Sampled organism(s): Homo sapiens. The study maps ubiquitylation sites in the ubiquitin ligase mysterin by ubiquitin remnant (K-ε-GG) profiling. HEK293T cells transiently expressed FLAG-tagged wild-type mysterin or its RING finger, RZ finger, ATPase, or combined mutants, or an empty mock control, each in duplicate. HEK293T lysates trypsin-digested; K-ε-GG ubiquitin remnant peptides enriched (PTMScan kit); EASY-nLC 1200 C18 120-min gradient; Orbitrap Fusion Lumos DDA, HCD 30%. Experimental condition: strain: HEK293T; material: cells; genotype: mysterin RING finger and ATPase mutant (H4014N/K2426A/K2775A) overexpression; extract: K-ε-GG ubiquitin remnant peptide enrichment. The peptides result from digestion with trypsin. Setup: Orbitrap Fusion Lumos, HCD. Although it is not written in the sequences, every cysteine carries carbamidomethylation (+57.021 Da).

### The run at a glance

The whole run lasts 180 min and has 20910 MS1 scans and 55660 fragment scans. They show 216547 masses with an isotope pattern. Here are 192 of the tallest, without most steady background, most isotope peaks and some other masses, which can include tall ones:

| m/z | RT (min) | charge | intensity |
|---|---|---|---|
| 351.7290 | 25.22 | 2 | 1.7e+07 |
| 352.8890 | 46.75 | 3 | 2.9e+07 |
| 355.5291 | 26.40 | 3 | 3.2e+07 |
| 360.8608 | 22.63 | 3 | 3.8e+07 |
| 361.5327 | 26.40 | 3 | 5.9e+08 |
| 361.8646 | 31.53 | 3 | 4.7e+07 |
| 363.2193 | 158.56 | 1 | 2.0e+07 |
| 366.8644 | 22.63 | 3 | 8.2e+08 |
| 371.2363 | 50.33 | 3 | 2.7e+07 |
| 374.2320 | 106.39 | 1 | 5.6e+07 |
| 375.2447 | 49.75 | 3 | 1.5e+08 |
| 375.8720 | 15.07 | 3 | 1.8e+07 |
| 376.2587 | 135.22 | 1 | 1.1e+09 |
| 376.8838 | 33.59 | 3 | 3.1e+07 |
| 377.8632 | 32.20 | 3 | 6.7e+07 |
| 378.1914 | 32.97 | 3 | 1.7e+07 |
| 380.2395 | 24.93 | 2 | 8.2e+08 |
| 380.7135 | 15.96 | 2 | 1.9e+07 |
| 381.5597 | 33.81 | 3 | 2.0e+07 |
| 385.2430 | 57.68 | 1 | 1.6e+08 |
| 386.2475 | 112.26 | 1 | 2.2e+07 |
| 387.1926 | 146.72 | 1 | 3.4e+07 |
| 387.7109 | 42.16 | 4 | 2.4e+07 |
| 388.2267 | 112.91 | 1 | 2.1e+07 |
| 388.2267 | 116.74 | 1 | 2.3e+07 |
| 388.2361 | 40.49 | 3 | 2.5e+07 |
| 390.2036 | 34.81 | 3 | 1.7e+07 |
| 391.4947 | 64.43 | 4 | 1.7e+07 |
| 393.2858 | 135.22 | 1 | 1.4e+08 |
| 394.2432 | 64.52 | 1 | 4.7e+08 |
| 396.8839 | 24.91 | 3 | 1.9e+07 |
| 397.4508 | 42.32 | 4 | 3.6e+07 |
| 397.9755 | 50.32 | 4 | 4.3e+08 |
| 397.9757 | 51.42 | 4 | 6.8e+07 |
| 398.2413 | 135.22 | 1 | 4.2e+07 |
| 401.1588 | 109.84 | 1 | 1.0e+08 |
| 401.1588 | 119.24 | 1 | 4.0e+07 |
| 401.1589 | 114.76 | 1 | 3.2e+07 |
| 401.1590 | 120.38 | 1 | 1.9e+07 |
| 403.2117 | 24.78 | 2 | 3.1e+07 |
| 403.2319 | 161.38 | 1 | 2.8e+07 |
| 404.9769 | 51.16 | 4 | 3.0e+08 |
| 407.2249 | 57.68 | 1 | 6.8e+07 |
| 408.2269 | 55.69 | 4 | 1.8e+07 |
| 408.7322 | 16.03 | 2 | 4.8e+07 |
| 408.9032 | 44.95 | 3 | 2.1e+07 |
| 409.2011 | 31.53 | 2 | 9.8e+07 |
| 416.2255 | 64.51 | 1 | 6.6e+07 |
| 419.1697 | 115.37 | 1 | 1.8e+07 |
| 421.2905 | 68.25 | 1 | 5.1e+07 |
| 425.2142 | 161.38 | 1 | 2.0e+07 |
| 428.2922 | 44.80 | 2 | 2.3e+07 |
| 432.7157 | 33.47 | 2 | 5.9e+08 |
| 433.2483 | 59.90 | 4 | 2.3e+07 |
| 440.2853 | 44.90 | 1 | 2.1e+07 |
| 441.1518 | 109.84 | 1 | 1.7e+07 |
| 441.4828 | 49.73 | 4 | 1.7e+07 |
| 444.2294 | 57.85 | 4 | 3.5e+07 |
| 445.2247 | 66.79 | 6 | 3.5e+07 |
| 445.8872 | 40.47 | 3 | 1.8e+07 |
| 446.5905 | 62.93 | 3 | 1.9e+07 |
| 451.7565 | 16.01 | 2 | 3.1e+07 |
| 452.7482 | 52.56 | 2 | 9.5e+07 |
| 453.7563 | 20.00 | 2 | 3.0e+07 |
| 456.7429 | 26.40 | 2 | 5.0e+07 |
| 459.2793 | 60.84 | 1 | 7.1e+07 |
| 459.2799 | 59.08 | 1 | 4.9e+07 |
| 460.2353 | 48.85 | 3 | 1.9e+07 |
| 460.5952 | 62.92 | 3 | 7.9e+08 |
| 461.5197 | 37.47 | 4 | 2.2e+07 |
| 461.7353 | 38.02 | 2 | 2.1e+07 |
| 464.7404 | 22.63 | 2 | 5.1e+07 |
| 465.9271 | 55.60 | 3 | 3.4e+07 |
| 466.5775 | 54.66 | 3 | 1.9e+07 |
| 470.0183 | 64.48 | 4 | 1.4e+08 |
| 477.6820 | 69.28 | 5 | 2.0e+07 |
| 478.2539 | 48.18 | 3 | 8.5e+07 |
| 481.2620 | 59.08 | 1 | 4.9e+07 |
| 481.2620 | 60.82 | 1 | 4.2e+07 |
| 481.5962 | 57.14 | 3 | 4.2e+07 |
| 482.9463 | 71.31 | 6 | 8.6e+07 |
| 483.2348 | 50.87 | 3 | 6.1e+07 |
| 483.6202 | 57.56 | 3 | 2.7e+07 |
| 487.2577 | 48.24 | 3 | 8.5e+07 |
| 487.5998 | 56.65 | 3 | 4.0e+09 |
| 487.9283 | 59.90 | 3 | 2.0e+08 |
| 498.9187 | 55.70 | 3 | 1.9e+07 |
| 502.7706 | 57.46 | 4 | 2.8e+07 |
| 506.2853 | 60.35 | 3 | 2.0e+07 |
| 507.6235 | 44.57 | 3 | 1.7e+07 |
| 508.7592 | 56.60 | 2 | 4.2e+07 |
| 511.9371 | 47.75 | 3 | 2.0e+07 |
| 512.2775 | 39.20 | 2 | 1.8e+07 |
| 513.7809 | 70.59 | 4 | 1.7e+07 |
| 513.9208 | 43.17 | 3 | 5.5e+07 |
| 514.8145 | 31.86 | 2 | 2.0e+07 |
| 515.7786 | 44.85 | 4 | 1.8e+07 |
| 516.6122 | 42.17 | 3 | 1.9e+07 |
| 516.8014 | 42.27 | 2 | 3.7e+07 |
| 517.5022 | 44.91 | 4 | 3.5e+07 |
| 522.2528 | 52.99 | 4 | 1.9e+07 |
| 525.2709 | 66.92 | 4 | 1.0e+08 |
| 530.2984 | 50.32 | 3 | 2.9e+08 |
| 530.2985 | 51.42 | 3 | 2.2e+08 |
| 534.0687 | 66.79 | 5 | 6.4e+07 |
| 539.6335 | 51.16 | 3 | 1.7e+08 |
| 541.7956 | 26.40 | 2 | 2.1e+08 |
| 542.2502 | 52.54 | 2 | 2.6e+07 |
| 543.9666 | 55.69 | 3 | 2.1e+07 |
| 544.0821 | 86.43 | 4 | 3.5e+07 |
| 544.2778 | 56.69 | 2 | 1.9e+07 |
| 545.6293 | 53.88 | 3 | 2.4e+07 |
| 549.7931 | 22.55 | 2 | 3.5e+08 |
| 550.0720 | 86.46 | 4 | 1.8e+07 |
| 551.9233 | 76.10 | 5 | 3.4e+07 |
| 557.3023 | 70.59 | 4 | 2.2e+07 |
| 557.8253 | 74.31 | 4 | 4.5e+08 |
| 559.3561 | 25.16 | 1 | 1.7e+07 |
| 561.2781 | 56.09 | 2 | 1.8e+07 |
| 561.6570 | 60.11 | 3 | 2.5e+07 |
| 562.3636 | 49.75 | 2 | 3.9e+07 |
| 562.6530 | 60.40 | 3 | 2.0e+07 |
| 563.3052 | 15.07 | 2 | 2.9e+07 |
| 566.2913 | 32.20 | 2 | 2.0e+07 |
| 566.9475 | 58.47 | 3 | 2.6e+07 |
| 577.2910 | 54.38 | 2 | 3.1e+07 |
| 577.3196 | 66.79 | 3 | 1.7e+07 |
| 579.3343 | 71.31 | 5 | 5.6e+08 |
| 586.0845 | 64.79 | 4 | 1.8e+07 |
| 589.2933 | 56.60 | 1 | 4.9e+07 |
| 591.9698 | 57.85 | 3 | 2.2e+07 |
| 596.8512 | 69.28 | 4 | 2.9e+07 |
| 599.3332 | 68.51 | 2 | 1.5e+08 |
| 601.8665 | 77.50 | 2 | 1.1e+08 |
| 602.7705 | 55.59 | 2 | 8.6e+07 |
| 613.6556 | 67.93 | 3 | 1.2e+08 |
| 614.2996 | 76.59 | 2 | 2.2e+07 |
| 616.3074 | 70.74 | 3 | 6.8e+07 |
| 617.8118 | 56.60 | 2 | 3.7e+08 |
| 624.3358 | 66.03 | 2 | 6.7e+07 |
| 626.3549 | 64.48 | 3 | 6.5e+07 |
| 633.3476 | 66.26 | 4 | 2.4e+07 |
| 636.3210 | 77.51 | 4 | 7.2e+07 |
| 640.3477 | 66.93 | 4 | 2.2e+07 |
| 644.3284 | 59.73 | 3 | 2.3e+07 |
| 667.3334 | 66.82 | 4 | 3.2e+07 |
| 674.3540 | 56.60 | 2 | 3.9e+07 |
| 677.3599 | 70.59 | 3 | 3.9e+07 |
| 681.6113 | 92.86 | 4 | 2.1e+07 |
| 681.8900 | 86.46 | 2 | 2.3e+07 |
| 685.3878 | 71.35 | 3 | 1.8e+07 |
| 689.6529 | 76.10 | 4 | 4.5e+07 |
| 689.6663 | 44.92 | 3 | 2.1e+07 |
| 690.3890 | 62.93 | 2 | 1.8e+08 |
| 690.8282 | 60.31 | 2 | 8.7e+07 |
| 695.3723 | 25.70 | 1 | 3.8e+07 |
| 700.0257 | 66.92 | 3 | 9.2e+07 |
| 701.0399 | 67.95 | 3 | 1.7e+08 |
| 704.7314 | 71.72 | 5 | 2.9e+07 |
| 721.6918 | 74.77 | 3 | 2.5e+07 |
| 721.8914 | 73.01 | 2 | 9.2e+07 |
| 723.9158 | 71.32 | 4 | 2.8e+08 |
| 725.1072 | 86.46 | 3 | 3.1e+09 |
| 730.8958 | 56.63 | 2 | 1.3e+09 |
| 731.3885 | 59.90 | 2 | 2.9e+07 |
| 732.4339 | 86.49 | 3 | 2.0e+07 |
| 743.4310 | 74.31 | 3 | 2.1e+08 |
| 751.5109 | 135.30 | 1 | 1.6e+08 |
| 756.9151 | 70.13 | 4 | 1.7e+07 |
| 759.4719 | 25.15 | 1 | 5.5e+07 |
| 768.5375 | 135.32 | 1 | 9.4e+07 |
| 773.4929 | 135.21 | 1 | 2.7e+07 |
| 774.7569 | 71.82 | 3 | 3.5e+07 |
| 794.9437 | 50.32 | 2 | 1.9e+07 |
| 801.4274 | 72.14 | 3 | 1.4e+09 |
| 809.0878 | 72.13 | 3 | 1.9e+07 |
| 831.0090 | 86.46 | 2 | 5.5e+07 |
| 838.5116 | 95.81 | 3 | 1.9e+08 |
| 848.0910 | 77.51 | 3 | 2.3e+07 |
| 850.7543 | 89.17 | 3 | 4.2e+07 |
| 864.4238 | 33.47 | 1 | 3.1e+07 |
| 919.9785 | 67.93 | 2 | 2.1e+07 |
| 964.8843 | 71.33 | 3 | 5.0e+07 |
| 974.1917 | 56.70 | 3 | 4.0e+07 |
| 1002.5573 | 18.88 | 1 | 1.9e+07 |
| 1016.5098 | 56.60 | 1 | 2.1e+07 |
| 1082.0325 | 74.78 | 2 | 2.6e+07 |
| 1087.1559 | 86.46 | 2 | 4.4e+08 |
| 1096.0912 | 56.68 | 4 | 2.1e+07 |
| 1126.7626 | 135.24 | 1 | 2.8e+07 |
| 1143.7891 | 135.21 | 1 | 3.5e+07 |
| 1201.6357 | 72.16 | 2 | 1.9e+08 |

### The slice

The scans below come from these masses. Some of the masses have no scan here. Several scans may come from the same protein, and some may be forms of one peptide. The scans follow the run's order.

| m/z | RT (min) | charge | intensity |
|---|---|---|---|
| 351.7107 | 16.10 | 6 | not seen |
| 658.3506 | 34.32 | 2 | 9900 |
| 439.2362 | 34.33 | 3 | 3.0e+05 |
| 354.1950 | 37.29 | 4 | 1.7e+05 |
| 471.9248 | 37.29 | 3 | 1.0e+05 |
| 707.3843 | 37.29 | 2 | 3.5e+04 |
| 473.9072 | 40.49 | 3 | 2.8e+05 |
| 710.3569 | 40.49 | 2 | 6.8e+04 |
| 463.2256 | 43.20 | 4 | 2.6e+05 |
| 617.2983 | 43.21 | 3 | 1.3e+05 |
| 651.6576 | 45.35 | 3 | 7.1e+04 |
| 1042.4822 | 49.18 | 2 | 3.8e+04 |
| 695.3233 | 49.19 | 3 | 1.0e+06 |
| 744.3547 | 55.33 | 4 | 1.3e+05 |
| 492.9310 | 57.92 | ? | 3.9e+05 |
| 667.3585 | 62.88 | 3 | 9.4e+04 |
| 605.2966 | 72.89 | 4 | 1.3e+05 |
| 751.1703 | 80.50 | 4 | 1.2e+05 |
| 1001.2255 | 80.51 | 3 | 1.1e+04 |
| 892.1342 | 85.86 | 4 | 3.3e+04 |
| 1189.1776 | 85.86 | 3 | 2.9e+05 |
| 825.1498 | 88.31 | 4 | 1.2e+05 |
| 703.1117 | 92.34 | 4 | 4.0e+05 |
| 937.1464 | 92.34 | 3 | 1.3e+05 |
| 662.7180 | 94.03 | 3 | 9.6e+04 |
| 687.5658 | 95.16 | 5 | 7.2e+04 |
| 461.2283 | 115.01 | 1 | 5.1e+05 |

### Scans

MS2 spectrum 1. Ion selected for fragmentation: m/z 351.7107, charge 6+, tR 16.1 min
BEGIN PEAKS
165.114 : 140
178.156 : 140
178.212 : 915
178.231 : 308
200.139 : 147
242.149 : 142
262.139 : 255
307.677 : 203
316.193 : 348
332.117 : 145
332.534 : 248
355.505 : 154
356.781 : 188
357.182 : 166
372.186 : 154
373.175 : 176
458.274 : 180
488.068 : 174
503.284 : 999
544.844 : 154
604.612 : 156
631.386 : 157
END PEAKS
Best candidate: LQKICSIALVGKYTK(+114.04)LR
Conf.: 45%
Other candidates: LQK(+114.04)ICSIALVGKYTKLR, probability 5%; LQKICSIALVGK(+114.04)YTKLR, probability 5%
From: CTP synthase 2 (CTPS2, Q9NRF8), if the peptide is right
Peak identities for the first candidate:
316.193	y4 2+
357.182	b6-NH3 2+
631.386	y4
242.149	b2

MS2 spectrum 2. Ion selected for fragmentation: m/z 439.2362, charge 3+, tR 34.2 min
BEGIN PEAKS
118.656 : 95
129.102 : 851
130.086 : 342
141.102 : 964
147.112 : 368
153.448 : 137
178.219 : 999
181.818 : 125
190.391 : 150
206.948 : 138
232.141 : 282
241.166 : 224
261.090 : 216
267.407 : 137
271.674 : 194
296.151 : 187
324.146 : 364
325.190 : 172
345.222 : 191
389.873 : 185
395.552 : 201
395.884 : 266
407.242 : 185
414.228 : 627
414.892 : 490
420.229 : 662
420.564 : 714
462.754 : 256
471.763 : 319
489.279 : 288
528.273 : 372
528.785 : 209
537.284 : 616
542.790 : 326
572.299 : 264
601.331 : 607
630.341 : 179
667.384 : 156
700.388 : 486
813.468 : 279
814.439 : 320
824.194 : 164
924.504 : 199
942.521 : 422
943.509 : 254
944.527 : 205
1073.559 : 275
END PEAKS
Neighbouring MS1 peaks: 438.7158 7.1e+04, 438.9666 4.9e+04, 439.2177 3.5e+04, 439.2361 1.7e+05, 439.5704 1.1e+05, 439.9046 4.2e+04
Best candidate: K(+114.04)MEIYRPHK
Conf.: 99%
From: Histone deacetylase 1 (HDAC1, Q13547) (or a close relative)
Peak identities:
129.102	y1-H2O
537.284	y8 2+
700.388	y5
942.521	y7
528.273	y8-H2O 2+
147.112	y1
130.086	y1-NH3
471.763	y7 2+
813.468	y6
1073.559	y8
462.754	y7-H2O 2+
924.504	y7-H2O
407.242	y6 2+

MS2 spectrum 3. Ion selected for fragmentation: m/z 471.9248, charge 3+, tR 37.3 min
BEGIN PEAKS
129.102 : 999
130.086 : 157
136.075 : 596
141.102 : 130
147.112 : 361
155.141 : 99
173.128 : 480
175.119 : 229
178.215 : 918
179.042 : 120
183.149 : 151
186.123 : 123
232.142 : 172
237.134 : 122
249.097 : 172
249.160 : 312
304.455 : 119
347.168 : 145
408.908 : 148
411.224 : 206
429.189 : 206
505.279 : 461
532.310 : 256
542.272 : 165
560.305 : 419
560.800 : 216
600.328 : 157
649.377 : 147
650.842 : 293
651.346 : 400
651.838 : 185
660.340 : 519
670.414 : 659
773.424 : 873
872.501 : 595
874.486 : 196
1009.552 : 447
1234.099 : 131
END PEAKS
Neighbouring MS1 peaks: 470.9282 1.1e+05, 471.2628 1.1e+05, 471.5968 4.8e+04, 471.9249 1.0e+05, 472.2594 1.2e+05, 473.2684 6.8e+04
Best candidate: IYQHVINK(+114.04)ER
Conf.: 99%
From: CTP synthase 2 (CTPS2, Q9NRF8)
Peak identities:
773.424	y5
136.075	imm Y
872.501	y6
660.340	y4
505.279	y7 2+
1009.552	y7
560.305	y8-H2O 2+
651.346	y9 2+ M+1
249.160	a2
650.842	y9 2+
175.119	y1
560.800	y8-NH3 2+
429.189	int. YQH
542.272	b4
237.134	int. HV

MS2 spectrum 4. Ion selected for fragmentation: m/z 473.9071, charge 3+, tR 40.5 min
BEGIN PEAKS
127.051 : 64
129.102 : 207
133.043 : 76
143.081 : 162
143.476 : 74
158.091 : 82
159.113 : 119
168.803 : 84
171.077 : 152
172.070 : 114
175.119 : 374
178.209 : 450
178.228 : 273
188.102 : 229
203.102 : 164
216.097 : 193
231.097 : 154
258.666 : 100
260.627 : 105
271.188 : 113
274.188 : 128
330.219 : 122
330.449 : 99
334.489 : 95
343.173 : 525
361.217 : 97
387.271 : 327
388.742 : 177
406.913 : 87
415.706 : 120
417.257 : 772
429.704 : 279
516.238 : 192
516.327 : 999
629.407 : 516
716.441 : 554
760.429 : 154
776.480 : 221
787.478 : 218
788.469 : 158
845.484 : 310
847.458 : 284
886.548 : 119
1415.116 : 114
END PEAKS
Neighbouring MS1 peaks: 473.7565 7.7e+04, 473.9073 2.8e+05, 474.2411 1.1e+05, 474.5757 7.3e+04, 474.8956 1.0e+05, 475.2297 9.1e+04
Best candidate: NTETEESLVK(+114.04)R
Conf.: 99%
From: Guanylate kinase (GUK1, Q16774)
Peak identities:
516.327	y3
417.257	y2
716.441	y5
629.407	y4
175.119	y1
845.484	y6
188.102	a2
216.097	b2
203.102	int. TE-CO
231.097	int. TE
258.666	y3 2+
158.091	y1-NH3

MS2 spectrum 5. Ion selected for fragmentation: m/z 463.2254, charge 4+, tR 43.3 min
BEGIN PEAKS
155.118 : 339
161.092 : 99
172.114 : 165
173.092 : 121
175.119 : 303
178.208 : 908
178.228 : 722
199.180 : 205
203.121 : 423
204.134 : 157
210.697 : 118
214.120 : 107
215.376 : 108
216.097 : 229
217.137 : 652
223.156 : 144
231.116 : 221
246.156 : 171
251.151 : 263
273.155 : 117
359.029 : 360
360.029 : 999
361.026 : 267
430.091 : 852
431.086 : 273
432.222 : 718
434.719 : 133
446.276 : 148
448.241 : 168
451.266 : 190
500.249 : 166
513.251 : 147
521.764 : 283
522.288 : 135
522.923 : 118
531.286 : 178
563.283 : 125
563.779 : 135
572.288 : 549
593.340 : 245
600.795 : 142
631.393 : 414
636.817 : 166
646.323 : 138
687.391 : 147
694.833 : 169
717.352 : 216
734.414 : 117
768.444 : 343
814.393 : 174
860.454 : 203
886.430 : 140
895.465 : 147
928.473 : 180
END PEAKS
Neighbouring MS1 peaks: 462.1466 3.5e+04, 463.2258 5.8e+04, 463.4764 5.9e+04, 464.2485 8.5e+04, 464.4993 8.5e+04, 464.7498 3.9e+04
Best candidate: VMSQNFTNCHTK(+114.04)IR
Conf.: 99%
From: Ras GTPase-activating protein-binding protein 1 (G3BP1, Q13283)
Peak identities:
572.288	y8 2+
203.121	a2
631.393	y4
768.444	y5
175.119	y1
521.764	y7 2+
231.116	b2
928.473	y6
636.817	y9-H2O 2+
513.251	y7-NH3 2+
563.779	y8-NH3 2+
563.283	y8-H2O 2+

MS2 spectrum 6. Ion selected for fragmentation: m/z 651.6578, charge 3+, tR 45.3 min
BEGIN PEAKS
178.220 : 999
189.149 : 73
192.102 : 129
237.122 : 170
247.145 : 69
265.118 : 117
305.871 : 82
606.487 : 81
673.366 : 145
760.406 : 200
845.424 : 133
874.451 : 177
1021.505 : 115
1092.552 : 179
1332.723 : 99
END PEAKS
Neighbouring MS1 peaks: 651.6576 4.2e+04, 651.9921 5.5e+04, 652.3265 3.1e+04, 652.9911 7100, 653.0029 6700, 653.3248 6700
Best candidate: YTPSQQGVAFNSGAK(+114.04)QR
Conf.: 90%
From: SNW domain-containing protein 1 (SNW1, Q13573)
Peak identities:
760.406	y6
1092.552	y9
874.451	y7
237.122	a2
673.366	y5
265.118	b2
1021.505	y8

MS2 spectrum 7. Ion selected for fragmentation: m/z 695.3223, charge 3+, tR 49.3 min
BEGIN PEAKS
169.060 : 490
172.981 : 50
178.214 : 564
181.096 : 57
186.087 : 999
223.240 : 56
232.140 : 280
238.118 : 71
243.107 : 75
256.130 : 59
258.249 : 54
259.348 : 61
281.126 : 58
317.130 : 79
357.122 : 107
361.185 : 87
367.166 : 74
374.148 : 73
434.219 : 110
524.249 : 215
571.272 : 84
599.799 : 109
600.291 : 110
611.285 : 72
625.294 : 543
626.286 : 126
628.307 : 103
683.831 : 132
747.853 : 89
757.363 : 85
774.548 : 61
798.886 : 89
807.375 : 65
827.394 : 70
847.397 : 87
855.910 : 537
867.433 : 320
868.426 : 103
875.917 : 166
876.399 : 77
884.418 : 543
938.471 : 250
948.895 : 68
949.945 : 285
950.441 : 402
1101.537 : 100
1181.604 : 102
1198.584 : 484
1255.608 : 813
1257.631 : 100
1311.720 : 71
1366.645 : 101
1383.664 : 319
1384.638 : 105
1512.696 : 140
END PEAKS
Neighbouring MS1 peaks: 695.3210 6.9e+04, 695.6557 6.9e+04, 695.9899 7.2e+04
Best candidate: GQMGPTEQGPYAK(+114.04)TYEGR
Conf.: 99%
From: Chloride channel CLIC-like protein 1 (CLCC1, Q96S66)
Peak identities:
186.087	b2
1255.608	y10
625.294	y5
884.418	y15 2+
855.910	y14 2+
169.060	b2-NH3
1198.584	y9
950.441	y16 2+ M+1
867.433	y6
1383.664	y11
949.945	y16 2+
232.140	y2
938.471	y7
524.249	y4
875.917	y15-NH3 2+
1512.696	y12
683.831	y11-NH3 2+
434.219	y6 2+
599.799	y9 2+
357.122	b4-NH3
628.307	y10 2+
1366.645	y11-NH3
1101.537	y8
747.853	y12-H2O 2+
847.397	y14-NH3 2+
361.185	y3
317.130	b3
374.148	b4
238.118	int. GPT-H2O
807.375	y13 2+
256.130	int. GPT
181.096	y3 2+

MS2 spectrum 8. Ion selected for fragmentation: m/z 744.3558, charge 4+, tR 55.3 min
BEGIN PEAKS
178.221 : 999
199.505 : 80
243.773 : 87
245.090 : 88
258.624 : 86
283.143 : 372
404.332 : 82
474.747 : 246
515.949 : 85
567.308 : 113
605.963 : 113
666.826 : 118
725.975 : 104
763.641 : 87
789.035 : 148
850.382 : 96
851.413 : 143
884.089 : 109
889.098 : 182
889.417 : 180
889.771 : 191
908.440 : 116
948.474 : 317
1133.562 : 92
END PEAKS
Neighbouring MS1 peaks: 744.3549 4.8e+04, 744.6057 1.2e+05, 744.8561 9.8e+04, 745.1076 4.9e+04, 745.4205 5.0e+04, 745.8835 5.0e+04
Best candidate: FYGK(+114.04)NSSYVHGGLDSN(+0.98)GKPADAVYGQK
Conf.: 50%
Other candidates: FYGK(+114.04)N(+0.98)SSYVHGGLDSNGKPADAVYGQK, probability 10%
From: Ras GTPase-activating protein-binding protein 1 (G3BP1, Q13283), if the peptide is right
Peak identities for the first candidate:
283.143	a2
948.474	y9
474.747	y9 2+
789.035	y23 3+
851.413	y8
567.308	y11 2+

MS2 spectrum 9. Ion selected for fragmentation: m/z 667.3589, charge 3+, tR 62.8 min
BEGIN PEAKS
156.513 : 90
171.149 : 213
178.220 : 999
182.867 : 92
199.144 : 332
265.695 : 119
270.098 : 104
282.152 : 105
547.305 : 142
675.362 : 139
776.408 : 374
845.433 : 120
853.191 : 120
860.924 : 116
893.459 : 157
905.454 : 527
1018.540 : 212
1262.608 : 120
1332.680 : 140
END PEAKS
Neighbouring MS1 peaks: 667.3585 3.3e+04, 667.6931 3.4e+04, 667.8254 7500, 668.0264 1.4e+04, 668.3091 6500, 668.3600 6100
Best candidate: VVLNK(+114.04)ADQIETQQLMR
Conf.: 90%
From: EH domain-containing protein 1 (EHD1, Q9H4M9) (or a close relative)
Peak identities:
905.454	y7
776.408	y6
199.144	b2
171.149	a2
1018.540	y8
547.305	y4
675.362	y5

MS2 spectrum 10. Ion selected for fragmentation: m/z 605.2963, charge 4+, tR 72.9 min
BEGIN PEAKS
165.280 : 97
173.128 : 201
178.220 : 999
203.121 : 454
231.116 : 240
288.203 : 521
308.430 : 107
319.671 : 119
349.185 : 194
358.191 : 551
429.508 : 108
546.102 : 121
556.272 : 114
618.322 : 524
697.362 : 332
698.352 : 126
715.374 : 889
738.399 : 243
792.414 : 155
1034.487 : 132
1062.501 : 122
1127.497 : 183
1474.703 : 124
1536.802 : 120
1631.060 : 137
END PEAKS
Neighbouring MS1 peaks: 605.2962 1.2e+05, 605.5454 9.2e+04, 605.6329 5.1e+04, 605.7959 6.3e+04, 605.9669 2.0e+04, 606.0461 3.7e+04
Best candidate: VMTVSFHK(+114.04)YGEYFPGTGDLR
Conf.: 60%
From: Histone deacetylase 1 (HDAC1, Q13547) (or a close relative), if the peptide is right
Peak identities:
715.374	y7
358.191	y7 2+
618.322	y6
288.203	y2
203.121	a2
697.362	y7-H2O
231.116	b2
349.185	y7-H2O 2+
698.352	y7-NH3

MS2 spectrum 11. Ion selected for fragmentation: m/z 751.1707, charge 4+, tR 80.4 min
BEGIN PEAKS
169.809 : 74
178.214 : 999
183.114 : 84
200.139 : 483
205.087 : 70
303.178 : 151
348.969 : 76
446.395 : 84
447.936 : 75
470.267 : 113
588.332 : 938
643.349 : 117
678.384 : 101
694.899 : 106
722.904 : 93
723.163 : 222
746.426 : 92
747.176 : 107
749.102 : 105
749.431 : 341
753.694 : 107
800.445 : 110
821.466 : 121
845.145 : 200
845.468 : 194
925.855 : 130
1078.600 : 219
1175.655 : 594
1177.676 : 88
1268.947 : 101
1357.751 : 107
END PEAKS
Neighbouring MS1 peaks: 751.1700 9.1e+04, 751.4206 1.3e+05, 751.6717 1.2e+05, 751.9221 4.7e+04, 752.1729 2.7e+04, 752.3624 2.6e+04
Best candidate: NIK(+114.04)ATDLRPIYISVQPPSLHVLEQR
Conf.: 90%
From: Guanylate kinase (GUK1, Q16774)
Peak identities:
588.332	y10 2+
1175.655	y10
200.139	a2
1078.600	y9
303.178	y2
643.349	y11-H2O 2+
470.267	b3
800.445	b13 2+
749.102	y19 3+

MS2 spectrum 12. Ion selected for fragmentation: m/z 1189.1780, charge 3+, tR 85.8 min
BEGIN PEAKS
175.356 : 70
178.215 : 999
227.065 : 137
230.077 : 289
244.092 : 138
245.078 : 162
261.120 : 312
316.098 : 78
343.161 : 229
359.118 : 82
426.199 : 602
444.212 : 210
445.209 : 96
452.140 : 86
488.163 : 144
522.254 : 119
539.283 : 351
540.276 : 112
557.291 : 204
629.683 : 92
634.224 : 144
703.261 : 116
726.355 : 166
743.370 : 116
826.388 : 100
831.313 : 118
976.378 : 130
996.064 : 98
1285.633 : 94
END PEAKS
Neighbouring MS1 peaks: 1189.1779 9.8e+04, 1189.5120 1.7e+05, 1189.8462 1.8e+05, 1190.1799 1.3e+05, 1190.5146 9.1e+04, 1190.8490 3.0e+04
Best candidate: DNLTLWTSDMQGDGEEQNK(+114.04)EALQDVEDENQ
Conf.: 90%
From: 14-3-3 protein epsilon (YWHAE, P62258)
Peak identities:
426.199	b4-H2O
539.283	b5-H2O
261.120	y2
230.077	b2
343.161	b3
444.212	b4
557.291	b5
726.355	b6-NH3
245.078	int. ED
488.163	y4-NH3
634.224	y5
244.092	y2-NH3
227.065	int. ED-H2O
976.378	y8
831.313	y7-NH3
743.370	b6
540.276	b5-NH3
359.118	int. DEN

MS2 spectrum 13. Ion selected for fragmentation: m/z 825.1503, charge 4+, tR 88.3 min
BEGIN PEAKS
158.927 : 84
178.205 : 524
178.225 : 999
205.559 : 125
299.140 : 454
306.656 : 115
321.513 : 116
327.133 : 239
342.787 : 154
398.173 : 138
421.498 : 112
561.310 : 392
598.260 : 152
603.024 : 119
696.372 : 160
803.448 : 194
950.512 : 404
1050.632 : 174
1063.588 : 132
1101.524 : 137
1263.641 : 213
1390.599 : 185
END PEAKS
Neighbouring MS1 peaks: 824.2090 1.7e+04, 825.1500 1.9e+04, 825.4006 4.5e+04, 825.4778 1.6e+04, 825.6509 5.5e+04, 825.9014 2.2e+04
Best candidate: YYAVNYPLRDGIDDESYEAIFK(+114.04)PVMSK
Conf.: 60%
From: Histone deacetylase 1 (HDAC1, Q13547), if the peptide is right
Peak identities:
299.140	a2
950.512	y7
561.310	y5
327.133	b2
803.448	y6
398.173	b3
1063.588	y8

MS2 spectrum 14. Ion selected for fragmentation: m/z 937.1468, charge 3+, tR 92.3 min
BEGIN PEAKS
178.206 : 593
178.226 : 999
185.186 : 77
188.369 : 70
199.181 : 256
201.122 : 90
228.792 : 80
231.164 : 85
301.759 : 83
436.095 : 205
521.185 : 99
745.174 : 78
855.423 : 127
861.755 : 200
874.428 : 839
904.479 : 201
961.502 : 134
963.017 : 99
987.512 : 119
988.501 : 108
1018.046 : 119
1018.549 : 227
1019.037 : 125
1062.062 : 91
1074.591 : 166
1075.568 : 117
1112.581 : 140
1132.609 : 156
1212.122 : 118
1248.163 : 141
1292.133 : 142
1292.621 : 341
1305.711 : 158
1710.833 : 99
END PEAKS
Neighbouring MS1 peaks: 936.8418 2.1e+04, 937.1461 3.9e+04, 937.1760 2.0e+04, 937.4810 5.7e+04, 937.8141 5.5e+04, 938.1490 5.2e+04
Best candidate: LICCDILDVLDK(+114.04)HLIPAANTGESK
Conf.: 90%
From: 14-3-3 protein epsilon (YWHAE, P62258)
Peak identities:
874.428	y9
199.181	a2
1018.549	y18 2+ M+1
436.095	int. CCD
861.755	y22 3+
1074.591	y19 2+
1292.133	y22 2+
961.502	y17 2+
855.423	b13 2+
987.512	y10
1018.046	y18 2+
1212.122	y21 2+

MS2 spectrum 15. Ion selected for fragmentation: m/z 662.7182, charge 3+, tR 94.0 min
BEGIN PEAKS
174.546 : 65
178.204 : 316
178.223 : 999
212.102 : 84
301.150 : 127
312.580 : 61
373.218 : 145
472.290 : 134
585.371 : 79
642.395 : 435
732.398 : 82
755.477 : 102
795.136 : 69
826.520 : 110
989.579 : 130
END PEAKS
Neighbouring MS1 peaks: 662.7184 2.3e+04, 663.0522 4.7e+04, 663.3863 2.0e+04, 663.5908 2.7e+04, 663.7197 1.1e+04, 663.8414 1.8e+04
Best candidate: ASAALLDK(+114.04)LYALGLVPTR
Conf.: 90%
From: U3 small nucleolar ribonucleoprotein protein IMP3 (IMP3, Q9NV31)
Peak identities:
642.395	y6
373.218	y3
472.290	y4
989.579	y9
301.150	b4
826.520	y8
755.477	y7
212.102	b3-H2O
585.371	y5

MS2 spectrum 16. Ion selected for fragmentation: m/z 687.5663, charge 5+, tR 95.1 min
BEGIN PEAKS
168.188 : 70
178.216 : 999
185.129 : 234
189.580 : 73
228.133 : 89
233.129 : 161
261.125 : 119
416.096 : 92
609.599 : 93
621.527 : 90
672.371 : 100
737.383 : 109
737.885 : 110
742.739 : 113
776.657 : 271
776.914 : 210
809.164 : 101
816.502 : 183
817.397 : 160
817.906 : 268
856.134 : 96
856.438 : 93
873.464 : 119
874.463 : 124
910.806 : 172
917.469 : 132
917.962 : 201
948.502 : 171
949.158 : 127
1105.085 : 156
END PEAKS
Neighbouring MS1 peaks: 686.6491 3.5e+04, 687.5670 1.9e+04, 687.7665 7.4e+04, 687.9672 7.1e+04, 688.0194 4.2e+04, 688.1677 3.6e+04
Best candidate: none found

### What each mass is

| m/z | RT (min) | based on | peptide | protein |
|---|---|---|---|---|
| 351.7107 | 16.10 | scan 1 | LQKICSIALVGKYTK(+114.04)LR (only a guess) | CTPS2, if the peptide is right |
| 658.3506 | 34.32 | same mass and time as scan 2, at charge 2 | K(+114.04)MEIYRPHK | HDAC1 (or a close relative) |
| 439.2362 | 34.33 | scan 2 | K(+114.04)MEIYRPHK | HDAC1 (or a close relative) |
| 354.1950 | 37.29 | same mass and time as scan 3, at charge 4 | IYQHVINK(+114.04)ER | CTPS2 |
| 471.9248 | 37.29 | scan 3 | IYQHVINK(+114.04)ER | CTPS2 |
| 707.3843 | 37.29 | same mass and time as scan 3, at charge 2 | IYQHVINK(+114.04)ER | CTPS2 |
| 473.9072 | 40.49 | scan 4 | NTETEESLVK(+114.04)R | GUK1 |
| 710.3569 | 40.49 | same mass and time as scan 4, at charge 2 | NTETEESLVK(+114.04)R | GUK1 |
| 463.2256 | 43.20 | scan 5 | VMSQNFTNCHTK(+114.04)IR | G3BP1 |
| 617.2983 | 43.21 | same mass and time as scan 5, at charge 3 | VMSQNFTNCHTK(+114.04)IR | G3BP1 |
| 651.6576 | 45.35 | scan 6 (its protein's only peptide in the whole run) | YTPSQQGVAFNSGAK(+114.04)QR | SNW1 (rests on one peptide) |
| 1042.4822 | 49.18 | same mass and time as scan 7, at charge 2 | GQMGPTEQGPYAK(+114.04)TYEGR | CLCC1 |
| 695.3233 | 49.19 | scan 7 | GQMGPTEQGPYAK(+114.04)TYEGR | CLCC1 |
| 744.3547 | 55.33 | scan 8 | FYGK(+114.04)NSSYVHGGLDSN(+0.98)GKPADAVYGQK (only a guess) | G3BP1, if the peptide is right |
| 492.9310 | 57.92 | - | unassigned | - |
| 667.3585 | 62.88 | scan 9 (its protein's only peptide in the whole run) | VVLNK(+114.04)ADQIETQQLMR | EHD1 (or a close relative) (rests on one peptide) |
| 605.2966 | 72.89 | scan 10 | VMTVSFHK(+114.04)YGEYFPGTGDLR (uncertain) | HDAC1 (or a close relative), if the peptide is right |
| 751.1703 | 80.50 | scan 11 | NIK(+114.04)ATDLRPIYISVQPPSLHVLEQR | GUK1 |
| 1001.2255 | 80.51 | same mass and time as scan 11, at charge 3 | NIK(+114.04)ATDLRPIYISVQPPSLHVLEQR | GUK1 |
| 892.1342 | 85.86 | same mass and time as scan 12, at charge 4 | DNLTLWTSDMQGDGEEQNK(+114.04)EALQDVEDENQ | YWHAE |
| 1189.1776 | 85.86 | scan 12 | DNLTLWTSDMQGDGEEQNK(+114.04)EALQDVEDENQ | YWHAE |
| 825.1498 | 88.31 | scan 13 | YYAVNYPLRDGIDDESYEAIFK(+114.04)PVMSK (uncertain) | HDAC1, if the peptide is right |
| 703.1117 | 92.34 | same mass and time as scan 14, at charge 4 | LICCDILDVLDK(+114.04)HLIPAANTGESK | YWHAE |
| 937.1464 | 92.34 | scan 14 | LICCDILDVLDK(+114.04)HLIPAANTGESK | YWHAE |
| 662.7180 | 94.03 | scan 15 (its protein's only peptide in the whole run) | ASAALLDK(+114.04)LYALGLVPTR | IMP3 (rests on one peptide) |
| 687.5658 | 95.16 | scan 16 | unassigned | - |
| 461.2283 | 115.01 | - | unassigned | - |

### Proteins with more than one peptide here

- Scans 4 and 11: 2 peptides of Guanylate kinase (GUK1, Q16774). These scans cover residues 109-133 and 138-148 of its 197 residues.
- Scans 12 and 14: 2 peptides of 14-3-3 protein epsilon (YWHAE, P62258). These scans cover residues 95-118 and 226-255 of its 255 residues.